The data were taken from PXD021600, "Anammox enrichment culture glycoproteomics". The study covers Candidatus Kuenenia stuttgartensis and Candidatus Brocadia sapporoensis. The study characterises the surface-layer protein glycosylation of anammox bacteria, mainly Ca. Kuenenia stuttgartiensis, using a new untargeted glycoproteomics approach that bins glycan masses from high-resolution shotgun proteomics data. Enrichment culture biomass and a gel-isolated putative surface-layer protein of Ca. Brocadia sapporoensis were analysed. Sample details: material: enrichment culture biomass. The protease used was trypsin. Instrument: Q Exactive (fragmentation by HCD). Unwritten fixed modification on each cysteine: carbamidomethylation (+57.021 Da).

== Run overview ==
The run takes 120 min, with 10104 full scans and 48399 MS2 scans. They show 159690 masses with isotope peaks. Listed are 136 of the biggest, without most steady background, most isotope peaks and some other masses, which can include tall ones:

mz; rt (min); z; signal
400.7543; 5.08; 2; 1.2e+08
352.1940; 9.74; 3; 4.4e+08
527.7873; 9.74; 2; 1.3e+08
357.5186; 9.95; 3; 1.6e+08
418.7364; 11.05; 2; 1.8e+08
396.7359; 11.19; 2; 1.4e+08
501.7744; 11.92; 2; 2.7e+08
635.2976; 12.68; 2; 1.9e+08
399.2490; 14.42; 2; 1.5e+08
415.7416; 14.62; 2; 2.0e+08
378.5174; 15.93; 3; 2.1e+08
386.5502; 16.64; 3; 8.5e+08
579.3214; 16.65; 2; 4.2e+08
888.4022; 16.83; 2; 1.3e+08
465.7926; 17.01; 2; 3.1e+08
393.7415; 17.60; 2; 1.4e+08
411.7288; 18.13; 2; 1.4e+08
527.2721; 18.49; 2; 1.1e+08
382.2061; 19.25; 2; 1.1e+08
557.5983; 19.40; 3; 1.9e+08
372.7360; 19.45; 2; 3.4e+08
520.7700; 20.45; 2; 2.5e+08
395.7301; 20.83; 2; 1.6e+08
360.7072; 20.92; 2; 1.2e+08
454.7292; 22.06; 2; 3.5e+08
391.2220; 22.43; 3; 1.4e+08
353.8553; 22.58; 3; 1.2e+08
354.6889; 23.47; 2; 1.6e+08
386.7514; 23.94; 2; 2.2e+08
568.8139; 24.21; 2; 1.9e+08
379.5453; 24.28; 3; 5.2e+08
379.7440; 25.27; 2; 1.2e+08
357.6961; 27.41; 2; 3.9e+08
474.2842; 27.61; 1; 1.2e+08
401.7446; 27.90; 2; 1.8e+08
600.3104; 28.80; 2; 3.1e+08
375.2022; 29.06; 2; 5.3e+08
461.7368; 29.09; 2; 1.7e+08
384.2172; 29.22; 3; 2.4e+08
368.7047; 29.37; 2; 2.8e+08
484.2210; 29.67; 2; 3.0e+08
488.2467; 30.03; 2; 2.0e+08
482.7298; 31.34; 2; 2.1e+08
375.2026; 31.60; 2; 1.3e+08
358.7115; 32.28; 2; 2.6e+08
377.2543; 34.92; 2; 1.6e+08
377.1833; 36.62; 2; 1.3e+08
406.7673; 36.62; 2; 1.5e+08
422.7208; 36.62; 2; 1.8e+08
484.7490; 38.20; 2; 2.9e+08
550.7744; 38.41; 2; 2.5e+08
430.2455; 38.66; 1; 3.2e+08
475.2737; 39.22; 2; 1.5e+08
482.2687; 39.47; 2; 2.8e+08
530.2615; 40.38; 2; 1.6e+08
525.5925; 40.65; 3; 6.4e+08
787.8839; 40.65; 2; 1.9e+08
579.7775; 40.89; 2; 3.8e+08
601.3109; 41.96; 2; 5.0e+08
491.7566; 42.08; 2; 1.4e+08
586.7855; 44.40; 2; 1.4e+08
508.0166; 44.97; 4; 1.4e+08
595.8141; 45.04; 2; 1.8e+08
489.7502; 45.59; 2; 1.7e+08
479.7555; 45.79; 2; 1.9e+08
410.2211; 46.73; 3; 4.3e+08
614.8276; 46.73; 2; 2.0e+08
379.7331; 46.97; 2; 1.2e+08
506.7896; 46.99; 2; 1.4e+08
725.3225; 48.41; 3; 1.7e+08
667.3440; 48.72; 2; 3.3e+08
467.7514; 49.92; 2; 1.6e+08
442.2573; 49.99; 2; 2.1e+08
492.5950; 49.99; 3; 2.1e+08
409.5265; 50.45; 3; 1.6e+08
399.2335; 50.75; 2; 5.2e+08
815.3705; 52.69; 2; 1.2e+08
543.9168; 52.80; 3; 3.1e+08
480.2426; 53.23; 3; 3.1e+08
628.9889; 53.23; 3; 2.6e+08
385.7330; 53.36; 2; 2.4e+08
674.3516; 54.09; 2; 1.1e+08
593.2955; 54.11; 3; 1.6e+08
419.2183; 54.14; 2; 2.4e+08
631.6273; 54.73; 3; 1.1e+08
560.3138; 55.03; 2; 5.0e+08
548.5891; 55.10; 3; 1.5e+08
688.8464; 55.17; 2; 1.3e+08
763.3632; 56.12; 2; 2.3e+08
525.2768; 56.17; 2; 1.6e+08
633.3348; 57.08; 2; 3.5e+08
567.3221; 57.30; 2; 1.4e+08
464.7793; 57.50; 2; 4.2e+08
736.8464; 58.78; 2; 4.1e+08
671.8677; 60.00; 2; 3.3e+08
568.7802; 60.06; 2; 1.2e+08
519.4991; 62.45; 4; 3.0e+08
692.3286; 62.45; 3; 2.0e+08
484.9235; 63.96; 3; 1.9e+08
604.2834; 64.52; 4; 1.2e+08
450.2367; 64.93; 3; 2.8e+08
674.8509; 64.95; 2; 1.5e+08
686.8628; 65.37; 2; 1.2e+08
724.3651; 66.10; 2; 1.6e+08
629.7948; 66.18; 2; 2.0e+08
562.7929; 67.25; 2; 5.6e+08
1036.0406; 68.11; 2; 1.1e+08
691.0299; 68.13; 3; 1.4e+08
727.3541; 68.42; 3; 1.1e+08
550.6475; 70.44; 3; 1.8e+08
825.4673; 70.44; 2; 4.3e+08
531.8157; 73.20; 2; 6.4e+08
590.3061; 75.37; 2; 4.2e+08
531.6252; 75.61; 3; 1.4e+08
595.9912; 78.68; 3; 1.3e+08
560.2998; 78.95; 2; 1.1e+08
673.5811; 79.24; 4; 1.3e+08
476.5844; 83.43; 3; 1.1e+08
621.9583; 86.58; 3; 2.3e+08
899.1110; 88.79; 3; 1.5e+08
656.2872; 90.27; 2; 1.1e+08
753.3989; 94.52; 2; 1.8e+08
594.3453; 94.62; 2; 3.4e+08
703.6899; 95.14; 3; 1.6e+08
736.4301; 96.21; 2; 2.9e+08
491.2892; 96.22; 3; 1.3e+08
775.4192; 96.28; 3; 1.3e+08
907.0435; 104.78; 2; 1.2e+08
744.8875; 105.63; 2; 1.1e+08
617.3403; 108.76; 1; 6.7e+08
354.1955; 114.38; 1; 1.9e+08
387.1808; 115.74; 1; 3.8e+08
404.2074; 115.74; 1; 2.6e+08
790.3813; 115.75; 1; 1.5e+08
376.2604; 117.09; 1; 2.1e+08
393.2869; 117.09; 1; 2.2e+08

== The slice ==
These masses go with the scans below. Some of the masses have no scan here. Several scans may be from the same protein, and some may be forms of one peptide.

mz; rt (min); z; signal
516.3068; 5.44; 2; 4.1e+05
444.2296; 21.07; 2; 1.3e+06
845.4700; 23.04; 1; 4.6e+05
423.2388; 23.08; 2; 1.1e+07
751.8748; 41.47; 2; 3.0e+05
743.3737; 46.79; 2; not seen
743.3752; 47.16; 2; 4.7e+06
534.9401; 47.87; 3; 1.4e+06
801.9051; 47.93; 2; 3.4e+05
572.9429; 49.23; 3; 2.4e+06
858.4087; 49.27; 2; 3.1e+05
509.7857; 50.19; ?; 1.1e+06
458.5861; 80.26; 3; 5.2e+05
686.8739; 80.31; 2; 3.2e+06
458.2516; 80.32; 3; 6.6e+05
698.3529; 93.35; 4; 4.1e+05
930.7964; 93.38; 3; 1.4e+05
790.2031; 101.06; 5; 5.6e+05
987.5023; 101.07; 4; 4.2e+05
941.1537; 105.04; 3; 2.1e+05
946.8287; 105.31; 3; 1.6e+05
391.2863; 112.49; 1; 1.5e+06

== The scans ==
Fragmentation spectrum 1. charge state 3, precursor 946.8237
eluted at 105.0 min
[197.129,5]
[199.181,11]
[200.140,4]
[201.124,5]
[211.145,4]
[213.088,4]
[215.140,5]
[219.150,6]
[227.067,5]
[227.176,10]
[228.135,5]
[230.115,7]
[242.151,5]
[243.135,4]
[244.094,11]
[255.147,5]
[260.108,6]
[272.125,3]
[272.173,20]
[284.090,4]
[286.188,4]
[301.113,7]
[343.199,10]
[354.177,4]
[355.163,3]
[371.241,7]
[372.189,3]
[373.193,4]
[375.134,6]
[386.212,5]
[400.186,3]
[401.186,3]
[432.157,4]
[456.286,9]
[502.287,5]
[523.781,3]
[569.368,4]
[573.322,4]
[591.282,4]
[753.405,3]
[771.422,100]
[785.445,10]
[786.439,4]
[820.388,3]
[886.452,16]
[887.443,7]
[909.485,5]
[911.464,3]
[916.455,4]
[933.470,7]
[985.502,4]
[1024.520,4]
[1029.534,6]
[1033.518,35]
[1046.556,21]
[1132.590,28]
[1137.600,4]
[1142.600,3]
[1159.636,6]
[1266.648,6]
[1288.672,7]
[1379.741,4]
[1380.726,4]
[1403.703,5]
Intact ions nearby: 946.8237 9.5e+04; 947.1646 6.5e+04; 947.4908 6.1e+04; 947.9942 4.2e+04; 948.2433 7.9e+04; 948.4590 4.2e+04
Identified fragments:
* 272.173 = y(2)
* 371.241 = y(3)
* 502.287 = y(4)
* 573.322 = y(5)
* 771.422 = y(7)
* 386.212 = y(7)²⁺
* 886.452 = y(8)
* 1033.518 = y(9)
* 1132.590 = y(10)
* 1288.672 = y(12)
* 1403.703 = y(13)
* 227.176 = b(2)
* 456.286 = b(4)
* 569.368 = b(5)
* 1046.556 = b(9)
* 1159.636 = b(10)
* 255.147 = y(2)-NH3
* 243.135 = y(4)-NH3²⁺
* 753.405 = y(7)-H2O
* 887.443 = y(16)-H2O²⁺
* 1029.534 = b(9)-NH3
* 1142.600 = b(10)-NH3
* 199.181 = a(2)
* 197.129 = internal VP
* 213.088 = internal DP
* 215.140 = internal IT
* 230.115 = internal TQ
* 242.151 = internal QL
* 244.094 = internal EN
* 272.125 = internal DGV
* 301.113 = internal QDG
* 343.199 = internal ITQ
* 400.186 = internal QDGV
* 401.186 = internal PTAM
Peptide: IITQLYENALM[Oxidation]QDGVVFDPTAMVPR at M+1 (98%)
Protein: Chaperone protein HtpG (HtpG, Q1PZN3, Kuenenia stuttgartiensis)

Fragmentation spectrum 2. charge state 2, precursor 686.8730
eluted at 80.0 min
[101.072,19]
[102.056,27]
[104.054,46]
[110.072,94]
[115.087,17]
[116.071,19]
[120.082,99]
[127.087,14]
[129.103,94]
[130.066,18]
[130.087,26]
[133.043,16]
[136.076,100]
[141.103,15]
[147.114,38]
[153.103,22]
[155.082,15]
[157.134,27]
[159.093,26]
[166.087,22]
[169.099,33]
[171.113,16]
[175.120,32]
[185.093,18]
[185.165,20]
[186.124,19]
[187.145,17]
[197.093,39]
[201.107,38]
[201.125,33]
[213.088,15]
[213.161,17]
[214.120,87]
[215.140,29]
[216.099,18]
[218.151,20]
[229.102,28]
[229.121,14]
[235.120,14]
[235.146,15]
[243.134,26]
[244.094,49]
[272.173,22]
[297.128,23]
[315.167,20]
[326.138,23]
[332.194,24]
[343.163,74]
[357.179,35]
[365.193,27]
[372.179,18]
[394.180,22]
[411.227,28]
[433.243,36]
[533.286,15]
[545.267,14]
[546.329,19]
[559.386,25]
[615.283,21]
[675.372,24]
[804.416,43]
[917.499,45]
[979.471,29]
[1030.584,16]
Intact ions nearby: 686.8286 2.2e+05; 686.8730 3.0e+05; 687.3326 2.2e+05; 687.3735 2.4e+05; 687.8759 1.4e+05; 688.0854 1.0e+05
Identified fragments:
* 147.114 = y(1)
* 218.151 = y(2)
* 332.194 = y(3)
* 433.243 = y(4)
* 546.329 = y(5)
* 675.372 = y(6)
* 804.416 = y(7)
* 917.499 = y(8)
* 1030.584 = y(9)
* 214.120 = b(2)
* 343.163 = b(3)
* 129.103 = y(1)-H2O
* 130.087 = y(1)-NH3
* 201.125 = y(2)-NH3
* 197.093 = b(2)-NH3
* 326.138 = b(3)-NH3
* 186.124 = a(2)
* 315.167 = a(3)
* 357.179 = internal NEL
* 372.179 = internal LEE
* 102.056 = immonium E
Peptide: VNELLEELTNAK (99%)
Protein: Chaperone protein HtpG (HtpG, Q1PZN3, Kuenenia stuttgartiensis)
Further peaks fit a co-eluting peptide: INHPALSMDPMF, charge 2, m/z 686.83; its peaks: y(1) 166.087, y(2) 297.128, b(3) 365.193, y(3) 394.180, b(5) 533.286, b(9) 979.471

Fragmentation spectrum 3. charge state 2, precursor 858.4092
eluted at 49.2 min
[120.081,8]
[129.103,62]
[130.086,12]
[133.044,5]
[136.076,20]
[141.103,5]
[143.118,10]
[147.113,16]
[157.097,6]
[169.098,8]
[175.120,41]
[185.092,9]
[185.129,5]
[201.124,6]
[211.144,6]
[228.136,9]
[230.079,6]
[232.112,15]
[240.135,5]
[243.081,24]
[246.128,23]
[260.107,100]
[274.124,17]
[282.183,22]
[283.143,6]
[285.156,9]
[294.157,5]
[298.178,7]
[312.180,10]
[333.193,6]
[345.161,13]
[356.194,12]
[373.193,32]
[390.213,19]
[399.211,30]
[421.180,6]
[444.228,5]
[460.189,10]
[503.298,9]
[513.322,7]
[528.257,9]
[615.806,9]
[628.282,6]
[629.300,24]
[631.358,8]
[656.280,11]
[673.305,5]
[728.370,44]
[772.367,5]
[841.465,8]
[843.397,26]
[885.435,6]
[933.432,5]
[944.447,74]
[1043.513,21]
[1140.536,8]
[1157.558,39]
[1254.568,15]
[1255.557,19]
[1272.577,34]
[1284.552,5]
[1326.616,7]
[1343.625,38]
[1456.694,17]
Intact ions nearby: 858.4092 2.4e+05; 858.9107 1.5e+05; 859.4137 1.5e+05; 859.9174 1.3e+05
Identified fragments:
* 175.120 = y(1)
* 312.180 = y(2)
* 399.211 = y(3)
* 528.257 = y(4)
* 629.300 = y(5)
* 728.370 = y(6)
* 843.397 = y(7)
* 944.447 = y(8)
* 1043.513 = y(9)
* 1157.558 = y(10)
* 1272.577 = y(11)
* 1343.625 = y(12)
* 1456.694 = y(13)
* 260.107 = b(2)
* 373.193 = b(3)
* 444.228 = b(4)
* 673.305 = b(6)
* 772.367 = b(7)
* 1140.536 = y(10)-NH3
* 1254.568 = y(11)-H2O
* 1255.557 = y(11)-NH3
* 628.282 = y(11)-NH3²⁺
* 656.280 = b(6)-NH3
* 232.112 = a(2)
* 185.129 = internal LA
* 201.124 = internal VT
* 230.079 = internal DN
* 246.128 = internal CL-CO
* 274.124 = internal CL
* 345.161 = internal CLA
* 460.189 = internal CLAD
* 133.044 = immonium C(cam)
Peptide: VCLADNVTDVTESHR (99%)
Protein: Chaperone protein HtpG (HtpG, Q1PZN3, Kuenenia stuttgartiensis)

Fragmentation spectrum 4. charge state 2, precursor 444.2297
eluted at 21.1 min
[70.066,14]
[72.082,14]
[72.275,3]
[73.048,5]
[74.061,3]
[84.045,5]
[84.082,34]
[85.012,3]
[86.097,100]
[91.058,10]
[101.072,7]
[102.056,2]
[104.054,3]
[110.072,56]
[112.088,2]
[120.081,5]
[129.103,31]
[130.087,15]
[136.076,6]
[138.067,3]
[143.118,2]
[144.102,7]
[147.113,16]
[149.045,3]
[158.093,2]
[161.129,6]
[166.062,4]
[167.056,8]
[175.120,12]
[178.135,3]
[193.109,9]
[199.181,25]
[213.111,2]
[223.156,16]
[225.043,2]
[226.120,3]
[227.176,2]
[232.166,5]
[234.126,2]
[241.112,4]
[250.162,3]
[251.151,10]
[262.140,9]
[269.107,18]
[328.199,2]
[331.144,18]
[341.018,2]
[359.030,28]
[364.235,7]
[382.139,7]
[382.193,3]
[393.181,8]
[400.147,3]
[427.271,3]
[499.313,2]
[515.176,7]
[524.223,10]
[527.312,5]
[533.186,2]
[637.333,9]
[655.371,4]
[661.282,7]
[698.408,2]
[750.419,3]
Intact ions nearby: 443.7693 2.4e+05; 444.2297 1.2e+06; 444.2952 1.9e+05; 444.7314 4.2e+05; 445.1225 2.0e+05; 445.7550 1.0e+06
Identified fragments:
* 147.113 = y(1)
* 262.140 = y(2)
* 393.181 = y(3)
* 524.223 = y(4)
* 661.282 = y(5)
* 331.144 = y(5)²⁺
* 227.176 = b(2)
* 364.235 = b(3)
* 129.103 = y(1)-H2O
* 130.087 = y(1)-NH3
* 199.181 = a(2)
* 223.156 = internal IH-CO
* 241.112 = internal HM-CO
* 251.151 = internal IH
* 269.107 = internal HM
* 382.193 = internal IHM
* 400.147 = internal HMM
* 515.176 = internal HMMD
* 84.082 = immonium K-NH3
* 86.097 = immonium L/I
* 104.054 = immonium M
* 110.072 = immonium H
Peptide: LIHMMDK (99%)
Protein: Chaperone protein HtpG (HtpG, Q1PZN3, Kuenenia stuttgartiensis)

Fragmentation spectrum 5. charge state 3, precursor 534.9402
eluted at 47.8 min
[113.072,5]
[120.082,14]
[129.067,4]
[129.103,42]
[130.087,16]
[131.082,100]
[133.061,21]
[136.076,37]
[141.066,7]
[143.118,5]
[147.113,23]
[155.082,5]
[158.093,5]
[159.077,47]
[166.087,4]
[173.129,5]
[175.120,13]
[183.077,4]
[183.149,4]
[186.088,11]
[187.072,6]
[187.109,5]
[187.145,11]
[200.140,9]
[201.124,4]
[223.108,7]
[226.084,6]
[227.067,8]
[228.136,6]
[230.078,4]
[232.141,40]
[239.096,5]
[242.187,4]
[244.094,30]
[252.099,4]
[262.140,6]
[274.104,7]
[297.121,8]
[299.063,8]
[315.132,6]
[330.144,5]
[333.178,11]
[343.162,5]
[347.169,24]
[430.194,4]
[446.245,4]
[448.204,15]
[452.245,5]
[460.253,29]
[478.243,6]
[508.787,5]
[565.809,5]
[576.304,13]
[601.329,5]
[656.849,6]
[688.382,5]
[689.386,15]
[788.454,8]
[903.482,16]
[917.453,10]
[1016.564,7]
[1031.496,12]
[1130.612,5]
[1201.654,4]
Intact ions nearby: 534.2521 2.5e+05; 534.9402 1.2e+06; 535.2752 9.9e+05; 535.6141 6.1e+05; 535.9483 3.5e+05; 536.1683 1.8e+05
Identified fragments:
* 147.113 = y(1)
* 262.140 = y(2)
* 333.178 = y(3)
* 448.204 = y(4)
* 576.304 = y(5)
* 689.386 = y(6)
* 788.454 = y(7)
* 903.482 = y(8)
* 452.245 = y(8)²⁺
* 1016.564 = y(9)
* 508.787 = y(9)²⁺
* 1130.612 = y(10)
* 565.809 = y(10)²⁺
* 1201.654 = y(11)
* 601.329 = y(11)²⁺
* 159.077 = b(2)
* 274.104 = b(3)
* 129.103 = y(1)-H2O
* 130.087 = y(1)-NH3
* 430.194 = y(4)-H2O
* 656.849 = y(12)-NH3²⁺
* 141.066 = b(2)-H2O
* 131.082 = a(2)
* 158.093 = internal AN-CO
* 186.088 = internal AN
* 187.072 = internal AD
* 200.140 = internal NL-CO
* 228.136 = internal NL
* 242.187 = internal LK
* 244.094 = internal DQ
* 315.132 = internal ADQ
* 343.162 = internal NLD
Peptide: SADQANLDVLKDADK (99%)
Protein: Chaperone protein HtpG (HtpG, Q1PZN3, Kuenenia stuttgartiensis)

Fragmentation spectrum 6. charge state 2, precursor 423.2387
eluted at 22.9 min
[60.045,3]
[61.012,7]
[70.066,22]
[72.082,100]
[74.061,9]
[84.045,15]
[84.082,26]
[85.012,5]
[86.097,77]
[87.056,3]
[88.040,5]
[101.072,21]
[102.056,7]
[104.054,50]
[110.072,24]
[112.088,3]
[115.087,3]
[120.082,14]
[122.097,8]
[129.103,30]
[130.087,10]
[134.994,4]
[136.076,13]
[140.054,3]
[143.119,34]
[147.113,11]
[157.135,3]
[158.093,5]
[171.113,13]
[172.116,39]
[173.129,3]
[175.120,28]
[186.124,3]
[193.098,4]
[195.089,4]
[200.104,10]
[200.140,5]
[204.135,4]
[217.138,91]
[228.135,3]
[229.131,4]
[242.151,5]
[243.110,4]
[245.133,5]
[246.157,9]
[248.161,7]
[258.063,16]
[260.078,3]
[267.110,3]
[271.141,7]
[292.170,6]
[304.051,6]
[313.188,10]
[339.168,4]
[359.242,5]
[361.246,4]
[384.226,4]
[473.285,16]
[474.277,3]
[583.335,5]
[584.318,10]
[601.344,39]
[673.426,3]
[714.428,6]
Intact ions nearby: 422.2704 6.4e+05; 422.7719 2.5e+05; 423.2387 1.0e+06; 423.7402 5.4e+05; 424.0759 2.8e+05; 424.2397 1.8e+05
Identified fragments:
* 175.120 = y(1)
* 246.157 = y(2)
* 359.242 = y(3)
* 473.285 = y(4)
* 601.344 = y(5)
* 714.428 = y(6)
* 245.133 = b(2)
* 158.093 = y(1)-NH3
* 229.131 = y(2)-NH3
* 584.318 = y(5)-NH3
* 217.138 = a(2)
* 84.045 = immonium Q-NH3
* 86.097 = immonium L/I
* 87.056 = immonium N
* 101.072 = immonium Q
* 104.054 = immonium M
* 112.088 = immonium R-NH3
Peptide: MIQNLAR (95%)
Protein: Chaperone protein HtpG (HtpG, Q1PZN3, Kuenenia stuttgartiensis)

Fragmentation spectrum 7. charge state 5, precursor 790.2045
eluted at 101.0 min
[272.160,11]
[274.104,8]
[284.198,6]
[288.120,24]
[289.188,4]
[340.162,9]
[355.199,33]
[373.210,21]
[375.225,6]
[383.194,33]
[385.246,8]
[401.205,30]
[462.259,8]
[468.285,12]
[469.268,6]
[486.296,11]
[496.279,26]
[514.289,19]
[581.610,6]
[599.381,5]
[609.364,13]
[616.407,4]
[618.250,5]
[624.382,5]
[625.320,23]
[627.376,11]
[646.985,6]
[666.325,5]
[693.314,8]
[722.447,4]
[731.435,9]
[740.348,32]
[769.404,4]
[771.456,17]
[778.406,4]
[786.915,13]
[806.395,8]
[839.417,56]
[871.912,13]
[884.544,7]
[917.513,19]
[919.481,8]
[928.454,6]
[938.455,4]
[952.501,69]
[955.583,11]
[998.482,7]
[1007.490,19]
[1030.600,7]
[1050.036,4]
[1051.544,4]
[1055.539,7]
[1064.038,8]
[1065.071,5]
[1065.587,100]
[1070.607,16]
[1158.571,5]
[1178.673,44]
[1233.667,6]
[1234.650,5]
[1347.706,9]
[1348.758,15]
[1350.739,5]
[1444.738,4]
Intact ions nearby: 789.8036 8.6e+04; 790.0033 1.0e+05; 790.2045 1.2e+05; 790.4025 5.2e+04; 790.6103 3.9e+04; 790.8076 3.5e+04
Identified fragments:
* 624.382 = y(5)
* 771.456 = y(6)
* 884.544 = y(7)
* 955.583 = y(8)
* 1070.607 = y(9)
* 1233.667 = y(10)
* 1347.706 = y(11)
* 786.915 = y(13)²⁺
* 938.455 = y(16)²⁺
* 274.104 = b(3)
* 778.406 = y(13)-NH3²⁺
Peptide: SADQANLDVLKDADKGIVDTSSEPQNYDAIFNHLLK at M+2 (85%)
Protein: Chaperone protein HtpG (HtpG, Q1PZN3, Kuenenia stuttgartiensis)

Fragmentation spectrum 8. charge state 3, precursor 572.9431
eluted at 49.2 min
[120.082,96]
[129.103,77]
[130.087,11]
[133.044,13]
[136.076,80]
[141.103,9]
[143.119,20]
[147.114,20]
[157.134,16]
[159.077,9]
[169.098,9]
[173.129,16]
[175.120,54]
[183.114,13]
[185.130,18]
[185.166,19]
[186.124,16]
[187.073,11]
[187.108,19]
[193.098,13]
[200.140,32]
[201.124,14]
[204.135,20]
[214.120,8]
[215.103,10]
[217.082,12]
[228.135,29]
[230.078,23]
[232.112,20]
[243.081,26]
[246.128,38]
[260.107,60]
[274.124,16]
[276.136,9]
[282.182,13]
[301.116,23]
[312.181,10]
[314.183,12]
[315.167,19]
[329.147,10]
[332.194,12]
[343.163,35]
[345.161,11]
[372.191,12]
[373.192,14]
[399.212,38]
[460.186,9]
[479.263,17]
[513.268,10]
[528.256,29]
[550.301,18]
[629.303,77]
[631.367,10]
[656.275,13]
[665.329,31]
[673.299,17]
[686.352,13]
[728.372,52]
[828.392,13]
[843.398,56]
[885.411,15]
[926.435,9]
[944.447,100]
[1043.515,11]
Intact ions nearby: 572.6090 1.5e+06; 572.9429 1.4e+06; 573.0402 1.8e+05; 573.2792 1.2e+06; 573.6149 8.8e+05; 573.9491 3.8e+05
Identified fragments:
* 175.120 = y(1)
* 312.181 = y(2)
* 399.212 = y(3)
* 528.256 = y(4)
* 629.303 = y(5)
* 728.372 = y(6)
* 843.398 = y(7)
* 944.447 = y(8)
* 1043.515 = y(9)
* 260.107 = b(2)
* 373.192 = b(3)
* 673.299 = b(6)
* 926.435 = y(8)-H2O
* 656.275 = b(6)-NH3
* 232.112 = a(2)
* 301.116 = internal ADN
* 315.167 = internal NVT
* 329.147 = internal DNV
* 345.161 = internal CLA
* 460.186 = internal CLAD
* 133.044 = immonium C(cam)
Peptide: VCLADNVTDVTESHR at M+1 (99%)
Protein: Chaperone protein HtpG (HtpG, Q1PZN3, Kuenenia stuttgartiensis)

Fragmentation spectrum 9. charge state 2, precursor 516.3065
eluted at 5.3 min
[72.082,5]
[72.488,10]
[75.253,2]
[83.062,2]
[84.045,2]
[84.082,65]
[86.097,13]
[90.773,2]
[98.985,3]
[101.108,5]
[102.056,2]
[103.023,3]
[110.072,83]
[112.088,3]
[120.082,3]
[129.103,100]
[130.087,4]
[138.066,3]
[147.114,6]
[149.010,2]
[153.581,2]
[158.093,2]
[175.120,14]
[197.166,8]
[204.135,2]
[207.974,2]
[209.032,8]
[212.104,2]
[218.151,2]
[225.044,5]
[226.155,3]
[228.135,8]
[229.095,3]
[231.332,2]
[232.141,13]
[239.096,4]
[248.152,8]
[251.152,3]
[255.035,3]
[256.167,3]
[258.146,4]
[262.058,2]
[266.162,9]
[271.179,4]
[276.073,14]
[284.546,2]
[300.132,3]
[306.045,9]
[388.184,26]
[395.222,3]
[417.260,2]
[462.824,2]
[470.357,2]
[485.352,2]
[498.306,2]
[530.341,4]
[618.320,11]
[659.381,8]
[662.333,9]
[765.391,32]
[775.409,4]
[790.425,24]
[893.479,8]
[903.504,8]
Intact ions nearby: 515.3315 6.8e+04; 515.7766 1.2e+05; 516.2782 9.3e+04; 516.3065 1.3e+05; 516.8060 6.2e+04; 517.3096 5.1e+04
Identified fragments:
* 147.114 = y(1)
* 417.260 = y(3)
* 530.341 = y(4)
* 659.381 = y(5)
* 790.425 = y(6)
* 903.504 = y(7)
* 129.103 = y(1)-H2O
* 130.087 = y(1)-NH3
* 101.108 = a(1)
* 84.045 = immonium E-H2O
* 84.082 = immonium K-NH3
* 86.097 = immonium L/I
* 102.056 = immonium E
* 112.088 = immonium R-NH3
Peptide: KIMEINRK (90%)
Protein: Chaperone protein HtpG (HtpG, Q1PZN3, Kuenenia stuttgartiensis)

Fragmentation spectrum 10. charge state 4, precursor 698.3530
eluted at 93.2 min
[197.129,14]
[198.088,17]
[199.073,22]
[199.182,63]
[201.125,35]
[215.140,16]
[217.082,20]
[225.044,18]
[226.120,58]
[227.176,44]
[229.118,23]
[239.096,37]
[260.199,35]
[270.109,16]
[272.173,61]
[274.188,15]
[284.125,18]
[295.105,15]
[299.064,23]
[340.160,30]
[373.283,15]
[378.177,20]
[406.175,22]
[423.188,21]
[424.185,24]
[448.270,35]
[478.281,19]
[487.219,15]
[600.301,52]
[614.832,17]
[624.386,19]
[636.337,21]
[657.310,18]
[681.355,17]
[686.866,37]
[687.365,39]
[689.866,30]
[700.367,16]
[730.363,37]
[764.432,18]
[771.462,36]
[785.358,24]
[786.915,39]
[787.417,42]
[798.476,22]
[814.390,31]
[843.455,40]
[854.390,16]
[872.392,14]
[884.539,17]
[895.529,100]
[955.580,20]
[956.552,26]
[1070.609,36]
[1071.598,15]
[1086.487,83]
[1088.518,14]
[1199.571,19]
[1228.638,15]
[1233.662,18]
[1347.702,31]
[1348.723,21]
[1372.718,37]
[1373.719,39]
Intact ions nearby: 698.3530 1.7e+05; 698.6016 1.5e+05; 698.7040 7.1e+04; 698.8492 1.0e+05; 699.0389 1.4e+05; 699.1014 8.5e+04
Identified fragments:
* 260.199 = y(2)
* 373.283 = y(3)
* 624.386 = y(5)
* 771.462 = y(6)
* 884.539 = y(7)
* 955.580 = y(8)
* 1070.609 = y(9)
* 1233.662 = y(10)
* 1347.702 = y(11)
* 786.915 = y(13)²⁺
* 487.219 = b(5)
* 600.301 = b(6)
* 814.390 = b(8)
* 681.355 = b(7)-H2O
* 340.160 = internal PQN
* 406.175 = internal QNY
* 478.281 = internal NHLL
* 787.417 = y(13)²⁺ iso1
Peptide: DADKGIVDTSSEPQNYDAIFNHLLK (90%)
Protein: Chaperone protein HtpG (HtpG, Q1PZN3, Kuenenia stuttgartiensis)

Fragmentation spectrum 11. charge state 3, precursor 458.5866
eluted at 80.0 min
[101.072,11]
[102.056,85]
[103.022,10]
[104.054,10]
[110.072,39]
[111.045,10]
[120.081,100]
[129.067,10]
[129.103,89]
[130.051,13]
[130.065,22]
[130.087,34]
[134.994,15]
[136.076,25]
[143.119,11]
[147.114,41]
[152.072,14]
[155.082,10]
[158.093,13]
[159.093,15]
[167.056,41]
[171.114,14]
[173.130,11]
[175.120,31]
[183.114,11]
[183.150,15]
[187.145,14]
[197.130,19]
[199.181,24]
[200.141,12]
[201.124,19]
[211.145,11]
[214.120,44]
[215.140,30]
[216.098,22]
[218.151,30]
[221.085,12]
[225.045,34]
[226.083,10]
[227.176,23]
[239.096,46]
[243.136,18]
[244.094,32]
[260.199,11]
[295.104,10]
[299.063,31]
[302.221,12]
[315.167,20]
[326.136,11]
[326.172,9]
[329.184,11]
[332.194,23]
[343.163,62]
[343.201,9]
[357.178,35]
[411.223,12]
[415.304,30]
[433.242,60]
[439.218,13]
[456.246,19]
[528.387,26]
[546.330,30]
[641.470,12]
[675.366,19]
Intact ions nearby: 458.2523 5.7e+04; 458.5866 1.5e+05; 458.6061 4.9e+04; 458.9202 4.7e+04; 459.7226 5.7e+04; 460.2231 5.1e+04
Identified fragments:
* 147.114 = y(1)
* 218.151 = y(2)
* 332.194 = y(3)
* 433.242 = y(4)
* 546.330 = y(5)
* 675.366 = y(6)
* 214.120 = b(2)
* 343.163 = b(3)
* 456.246 = b(4)
* 129.103 = y(1)-H2O
* 130.087 = y(1)-NH3
* 200.141 = y(2)-H2O
* 201.124 = y(2)-NH3
* 329.184 = y(6)-H2O²⁺
* 326.136 = b(3)-NH3
* 439.218 = b(4)-NH3
* 315.167 = a(3)
* 357.178 = internal NEL
* 102.056 = immonium E
Peptide: VNELLEELTNAK at M+1 (99%)
Protein: Chaperone protein HtpG (HtpG, Q1PZN3, Kuenenia stuttgartiensis)

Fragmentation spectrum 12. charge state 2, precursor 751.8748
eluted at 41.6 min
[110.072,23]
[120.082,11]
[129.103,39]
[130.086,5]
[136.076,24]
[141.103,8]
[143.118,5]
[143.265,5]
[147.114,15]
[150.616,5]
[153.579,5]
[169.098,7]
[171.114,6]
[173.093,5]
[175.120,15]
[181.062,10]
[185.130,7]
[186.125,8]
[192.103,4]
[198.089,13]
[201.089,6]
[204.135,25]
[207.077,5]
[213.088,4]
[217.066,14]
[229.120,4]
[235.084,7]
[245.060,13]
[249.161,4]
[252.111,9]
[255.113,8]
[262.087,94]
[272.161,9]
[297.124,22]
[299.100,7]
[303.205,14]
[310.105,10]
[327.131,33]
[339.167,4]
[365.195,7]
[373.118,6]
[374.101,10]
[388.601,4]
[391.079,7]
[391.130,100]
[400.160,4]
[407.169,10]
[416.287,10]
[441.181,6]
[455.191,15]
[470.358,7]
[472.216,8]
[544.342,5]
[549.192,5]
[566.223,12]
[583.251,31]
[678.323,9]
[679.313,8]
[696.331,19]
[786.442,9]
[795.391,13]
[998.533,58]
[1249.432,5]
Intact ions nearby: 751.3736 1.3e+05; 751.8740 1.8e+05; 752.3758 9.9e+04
Identified fragments:
* 147.114 = y(1)
* 204.135 = y(2)
* 303.205 = y(3)
* 416.287 = y(4)
* 544.342 = y(5)
* 786.442 = y(7)
* 998.533 = y(9)
* 262.087 = b(2)
* 391.130 = b(3)
* 129.103 = y(1)-H2O
* 130.086 = y(1)-NH3
* 186.125 = y(2)-H2O
* 198.089 = b(2)-CH4SO
* 245.060 = b(2)-NH3
* 327.131 = b(3)-CH4SO
* 373.118 = b(3)-H2O
* 374.101 = b(3)-NH3
* 583.251 = b(5)-H2O
* 213.088 = internal PD
* 455.191 = internal PDNQ
* 696.331 = internal PDNQQI
Peptide: M[Oxidation]NEIPDNQQIVGK at M+1 (99%)
Protein: Chaperone protein HtpG (HtpG, Q1PZN3, Kuenenia stuttgartiensis)

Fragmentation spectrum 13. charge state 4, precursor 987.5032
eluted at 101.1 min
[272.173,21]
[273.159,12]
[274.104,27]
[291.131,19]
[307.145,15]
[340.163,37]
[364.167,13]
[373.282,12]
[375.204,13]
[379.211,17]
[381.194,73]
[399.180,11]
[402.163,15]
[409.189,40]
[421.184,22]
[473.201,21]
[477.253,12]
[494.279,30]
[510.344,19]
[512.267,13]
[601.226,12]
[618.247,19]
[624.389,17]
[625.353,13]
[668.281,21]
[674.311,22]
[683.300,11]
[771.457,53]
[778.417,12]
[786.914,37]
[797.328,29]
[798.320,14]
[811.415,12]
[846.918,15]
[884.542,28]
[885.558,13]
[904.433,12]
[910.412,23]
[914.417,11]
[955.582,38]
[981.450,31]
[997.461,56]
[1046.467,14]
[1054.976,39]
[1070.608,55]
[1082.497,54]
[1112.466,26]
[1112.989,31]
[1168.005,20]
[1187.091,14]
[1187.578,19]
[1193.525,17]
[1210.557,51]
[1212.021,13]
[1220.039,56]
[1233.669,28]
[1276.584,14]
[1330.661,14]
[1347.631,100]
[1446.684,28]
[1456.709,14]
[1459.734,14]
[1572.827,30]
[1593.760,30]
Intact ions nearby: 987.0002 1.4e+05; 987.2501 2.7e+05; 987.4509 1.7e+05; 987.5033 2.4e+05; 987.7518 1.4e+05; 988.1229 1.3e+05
Identified fragments:
* 373.282 = y(3)
* 510.344 = y(4)
* 624.389 = y(5)
* 771.457 = y(6)
* 884.542 = y(7)
* 955.582 = y(8)
* 1070.608 = y(9)
* 1233.669 = y(10)
* 1572.827 = y(13)
* 786.914 = y(13)²⁺
* 1459.734 = y(26)²⁺
* 274.104 = b(3)
* 402.163 = b(4)
* 473.201 = b(5)
* 914.417 = b(9)
* 1456.709 = b(14)
* 1187.091 = b(23)²⁺
* 997.461 = b(28)³⁺
* 1330.661 = y(11)-NH3
* 778.417 = y(13)-NH3²⁺
* 683.300 = b(7)-NH3
* 798.320 = b(8)-NH3
* 1347.631 = b(26)-H2O²⁺
* 340.163 = internal PQN
* 375.204 = internal IFN
* 399.180 = internal FNH
* 512.267 = internal IFNH
Peptide: SADQANLDVLKDADKGIVDTSSEPQNYDAIFNHLLK at M+2 (90%)
Protein: Chaperone protein HtpG (HtpG, Q1PZN3, Kuenenia stuttgartiensis)

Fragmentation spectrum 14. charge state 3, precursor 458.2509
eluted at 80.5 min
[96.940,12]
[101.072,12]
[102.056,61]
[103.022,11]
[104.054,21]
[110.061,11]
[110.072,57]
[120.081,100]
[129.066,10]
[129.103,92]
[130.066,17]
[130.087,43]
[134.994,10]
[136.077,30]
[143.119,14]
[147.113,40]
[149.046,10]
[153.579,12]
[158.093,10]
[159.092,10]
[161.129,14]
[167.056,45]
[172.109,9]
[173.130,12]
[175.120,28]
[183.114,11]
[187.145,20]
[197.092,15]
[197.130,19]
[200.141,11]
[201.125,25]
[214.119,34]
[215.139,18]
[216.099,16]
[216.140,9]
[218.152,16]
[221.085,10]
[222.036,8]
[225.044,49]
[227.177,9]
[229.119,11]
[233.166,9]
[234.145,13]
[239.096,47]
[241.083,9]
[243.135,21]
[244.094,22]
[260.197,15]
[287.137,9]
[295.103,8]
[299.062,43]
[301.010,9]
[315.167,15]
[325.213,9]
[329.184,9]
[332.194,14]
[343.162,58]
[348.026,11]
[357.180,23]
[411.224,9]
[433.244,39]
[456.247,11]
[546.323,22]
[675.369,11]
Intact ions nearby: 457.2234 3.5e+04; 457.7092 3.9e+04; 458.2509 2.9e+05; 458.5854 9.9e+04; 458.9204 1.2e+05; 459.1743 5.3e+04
Same neutral mass as scan 2, at another charge. Recurring here: that scan's b(2), b(3), y(1), y(2), y(3), y(4), y(5) and y(6).
Identified fragments:
* 147.113 = y(1)
* 218.152 = y(2)
* 332.194 = y(3)
* 433.244 = y(4)
* 546.323 = y(5)
* 675.369 = y(6)
* 214.119 = b(2)
* 343.162 = b(3)
* 456.247 = b(4)
* 129.103 = y(1)-H2O
* 130.087 = y(1)-NH3
* 200.141 = y(2)-H2O
* 201.125 = y(2)-NH3
* 329.184 = y(6)-H2O²⁺
* 197.092 = b(2)-NH3
* 315.167 = a(3)
* 287.137 = internal TNA
* 357.180 = internal NEL
* 102.056 = immonium E
Peptide: VNELLEELTNAK (99%)
Protein: Chaperone protein HtpG (HtpG, Q1PZN3, Kuenenia stuttgartiensis)

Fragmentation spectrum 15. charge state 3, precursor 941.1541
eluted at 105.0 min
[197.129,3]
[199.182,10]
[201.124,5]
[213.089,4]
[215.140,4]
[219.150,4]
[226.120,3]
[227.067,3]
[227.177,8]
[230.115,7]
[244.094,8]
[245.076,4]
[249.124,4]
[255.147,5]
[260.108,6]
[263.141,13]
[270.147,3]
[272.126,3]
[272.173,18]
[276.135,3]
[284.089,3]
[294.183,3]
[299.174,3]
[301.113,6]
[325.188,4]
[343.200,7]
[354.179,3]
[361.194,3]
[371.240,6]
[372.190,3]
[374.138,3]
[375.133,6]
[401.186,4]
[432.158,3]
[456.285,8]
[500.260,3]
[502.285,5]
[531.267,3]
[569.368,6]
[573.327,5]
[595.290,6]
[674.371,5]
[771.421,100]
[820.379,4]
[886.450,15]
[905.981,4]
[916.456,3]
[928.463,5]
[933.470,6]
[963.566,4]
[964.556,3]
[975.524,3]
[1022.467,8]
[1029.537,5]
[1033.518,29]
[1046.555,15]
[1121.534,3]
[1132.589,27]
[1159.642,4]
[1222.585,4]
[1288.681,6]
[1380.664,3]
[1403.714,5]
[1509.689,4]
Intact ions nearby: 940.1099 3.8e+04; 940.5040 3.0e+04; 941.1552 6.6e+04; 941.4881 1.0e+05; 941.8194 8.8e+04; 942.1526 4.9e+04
Identified fragments:
* 272.173 = y(2)
* 371.240 = y(3)
* 502.285 = y(4)
* 573.327 = y(5)
* 674.371 = y(6)
* 771.421 = y(7)
* 886.450 = y(8)
* 1033.518 = y(9)
* 1132.589 = y(10)
* 1288.681 = y(12)
* 1403.714 = y(13)
* 227.177 = b(2)
* 456.285 = b(4)
* 569.368 = b(5)
* 975.524 = b(8)
* 1046.555 = b(9)
* 1159.642 = b(10)
* 255.147 = y(2)-NH3
* 1029.537 = b(9)-NH3
* 199.182 = a(2)
* 197.129 = internal VP
* 213.089 = internal DP
* 215.140 = internal IT
* 230.115 = internal TQ
* 244.094 = internal EN
* 260.108 = internal MQ
* 270.147 = internal PTA
* 272.126 = internal DGV
* 299.174 = internal NAL
* 325.188 = internal ITQ-H2O
* 343.200 = internal ITQ
* 375.133 = internal MQD
* 401.186 = internal PTAM
* 432.158 = internal MQDG
* 500.260 = internal PTAMV
Peptide: IITQLYENALMQDGVVFDPTAMVPR (99%)
Protein: Chaperone protein HtpG (HtpG, Q1PZN3, Kuenenia stuttgartiensis)

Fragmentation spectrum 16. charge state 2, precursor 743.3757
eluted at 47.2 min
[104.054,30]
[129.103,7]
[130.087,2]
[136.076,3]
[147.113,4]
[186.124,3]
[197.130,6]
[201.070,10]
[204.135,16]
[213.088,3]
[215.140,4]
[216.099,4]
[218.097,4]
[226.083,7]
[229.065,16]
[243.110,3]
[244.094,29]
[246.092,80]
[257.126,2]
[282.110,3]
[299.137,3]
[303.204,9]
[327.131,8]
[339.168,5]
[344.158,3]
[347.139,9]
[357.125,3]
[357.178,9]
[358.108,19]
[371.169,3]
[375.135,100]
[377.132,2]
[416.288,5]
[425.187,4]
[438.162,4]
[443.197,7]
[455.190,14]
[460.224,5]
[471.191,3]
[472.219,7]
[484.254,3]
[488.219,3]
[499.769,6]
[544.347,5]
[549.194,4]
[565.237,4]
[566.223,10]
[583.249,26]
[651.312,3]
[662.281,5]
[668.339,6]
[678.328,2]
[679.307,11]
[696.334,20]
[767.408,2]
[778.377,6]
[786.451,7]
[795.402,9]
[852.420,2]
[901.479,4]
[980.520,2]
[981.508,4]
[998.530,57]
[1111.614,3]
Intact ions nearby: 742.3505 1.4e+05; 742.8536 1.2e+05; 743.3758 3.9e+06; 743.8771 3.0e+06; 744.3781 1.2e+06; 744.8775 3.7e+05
Identified fragments:
* 147.113 = y(1)
* 204.135 = y(2)
* 303.204 = y(3)
* 416.288 = y(4)
* 544.347 = y(5)
* 786.451 = y(7)
* 901.479 = y(8)
* 998.530 = y(9)
* 499.769 = y(9)²⁺
* 1111.614 = y(10)
* 246.092 = b(2)
* 375.135 = b(3)
* 488.219 = b(4)
* 129.103 = y(1)-H2O
* 130.087 = y(1)-NH3
* 186.124 = y(2)-H2O
* 980.520 = y(9)-H2O
* 981.508 = y(9)-NH3
* 229.065 = b(2)-NH3
* 357.125 = b(3)-H2O
* 358.108 = b(3)-NH3
* 471.191 = b(4)-NH3
* 218.097 = a(2)
* 347.139 = a(3)
* 460.224 = a(4)
* 213.088 = internal PD
* 216.099 = internal NE-CO
* 226.083 = internal NE-H2O
* 243.110 = internal NQ
* 244.094 = internal NE
* 257.126 = internal QQ
* 327.131 = internal PDN
* 339.168 = internal NEI-H2O
* 357.178 = internal NEI
* 371.169 = internal NQQ
* 455.190 = internal PDNQ
* 484.254 = internal NQQI
* 583.249 = internal PDNQQ
* 696.334 = internal PDNQQI
* 104.054 = immonium M
Peptide: MNEIPDNQQIVGK (99%)
Protein: Chaperone protein HtpG (HtpG, Q1PZN3, Kuenenia stuttgartiensis)

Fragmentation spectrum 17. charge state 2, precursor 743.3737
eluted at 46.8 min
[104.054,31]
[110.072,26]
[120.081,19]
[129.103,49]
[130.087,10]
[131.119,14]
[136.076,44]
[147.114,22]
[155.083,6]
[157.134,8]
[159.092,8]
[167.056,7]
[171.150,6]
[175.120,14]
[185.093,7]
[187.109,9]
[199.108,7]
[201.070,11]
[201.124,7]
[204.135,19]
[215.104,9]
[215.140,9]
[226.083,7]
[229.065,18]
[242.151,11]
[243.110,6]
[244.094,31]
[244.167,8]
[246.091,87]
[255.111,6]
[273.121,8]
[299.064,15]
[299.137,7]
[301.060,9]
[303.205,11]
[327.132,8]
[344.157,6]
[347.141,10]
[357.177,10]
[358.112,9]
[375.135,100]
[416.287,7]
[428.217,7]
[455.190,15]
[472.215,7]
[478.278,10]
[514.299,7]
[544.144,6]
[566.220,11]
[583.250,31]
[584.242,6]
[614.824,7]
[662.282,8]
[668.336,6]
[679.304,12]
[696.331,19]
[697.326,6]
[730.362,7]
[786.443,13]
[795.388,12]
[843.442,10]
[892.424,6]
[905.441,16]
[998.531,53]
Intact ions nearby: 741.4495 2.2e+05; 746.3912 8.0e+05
Same precursor as scan 16 and at about the same time. The peaks in common include that scan's b(2), b(3), y(1), y(2), y(3), y(4), y(7) and y(9).
Identified fragments:
* 147.114 = y(1)
* 204.135 = y(2)
* 303.205 = y(3)
* 416.287 = y(4)
* 786.443 = y(7)
* 998.531 = y(9)
* 246.091 = b(2)
* 375.135 = b(3)
* 129.103 = y(1)-H2O
* 130.087 = y(1)-NH3
* 187.109 = y(2)-NH3
* 229.065 = b(2)-NH3
* 358.112 = b(3)-NH3
* 347.141 = a(3)
* 226.083 = internal NE-H2O
* 242.151 = internal QI
* 243.110 = internal NQ
* 244.094 = internal NE
* 327.132 = internal PDN
* 357.177 = internal NEI
* 455.190 = internal PDNQ
* 583.250 = internal PDNQQ
* 696.331 = internal PDNQQI
* 104.054 = immonium M
Peptide: MNEIPDNQQIVGK (99%)
Protein: Chaperone protein HtpG (HtpG, Q1PZN3, Kuenenia stuttgartiensis)

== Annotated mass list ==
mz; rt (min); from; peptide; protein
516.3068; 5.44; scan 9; KIMEINRK; HtpG
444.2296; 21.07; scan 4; LIHMMDK; HtpG
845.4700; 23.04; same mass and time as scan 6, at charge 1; MIQNLAR; HtpG
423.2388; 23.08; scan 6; MIQNLAR; HtpG
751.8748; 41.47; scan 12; M[Oxidation]NEIPDNQQIVGK at M+1; HtpG
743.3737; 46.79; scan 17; MNEIPDNQQIVGK; HtpG
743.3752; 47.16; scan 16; MNEIPDNQQIVGK; HtpG
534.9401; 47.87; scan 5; SADQANLDVLKDADK; HtpG
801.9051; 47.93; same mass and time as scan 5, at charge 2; SADQANLDVLKDADK; HtpG
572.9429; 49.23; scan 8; VCLADNVTDVTESHR at M+1; HtpG
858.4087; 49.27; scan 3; VCLADNVTDVTESHR; HtpG
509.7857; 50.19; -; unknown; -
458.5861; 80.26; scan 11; VNELLEELTNAK at M+1; HtpG
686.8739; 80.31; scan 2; VNELLEELTNAK; HtpG
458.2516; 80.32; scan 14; VNELLEELTNAK; HtpG
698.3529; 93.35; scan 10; DADKGIVDTSSEPQNYDAIFNHLLK; HtpG
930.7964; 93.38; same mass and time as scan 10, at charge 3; DADKGIVDTSSEPQNYDAIFNHLLK; HtpG
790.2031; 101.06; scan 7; SADQANLDVLKDADKGIVDTSSEPQNYDAIFNHLLK at M+2; HtpG
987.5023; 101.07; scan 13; SADQANLDVLKDADKGIVDTSSEPQNYDAIFNHLLK at M+2; HtpG
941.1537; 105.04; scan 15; IITQLYENALMQDGVVFDPTAMVPR; HtpG
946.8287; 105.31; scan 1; IITQLYENALM[Oxidation]QDGVVFDPTAMVPR at M+1; HtpG
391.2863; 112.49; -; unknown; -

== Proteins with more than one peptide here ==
- Scans 1, 2, 3, 4, 5, 6, 7, 8, 9, 10, 11, 12, 13, 14, 15, 16 and 17: 10 peptides of Chaperone protein HtpG (HtpG, Q1PZN3, Kuenenia stuttgartiensis). These scans cover residues 473-508, 512-526, 548-554, 561-568 and 571-627 of its 636 residues.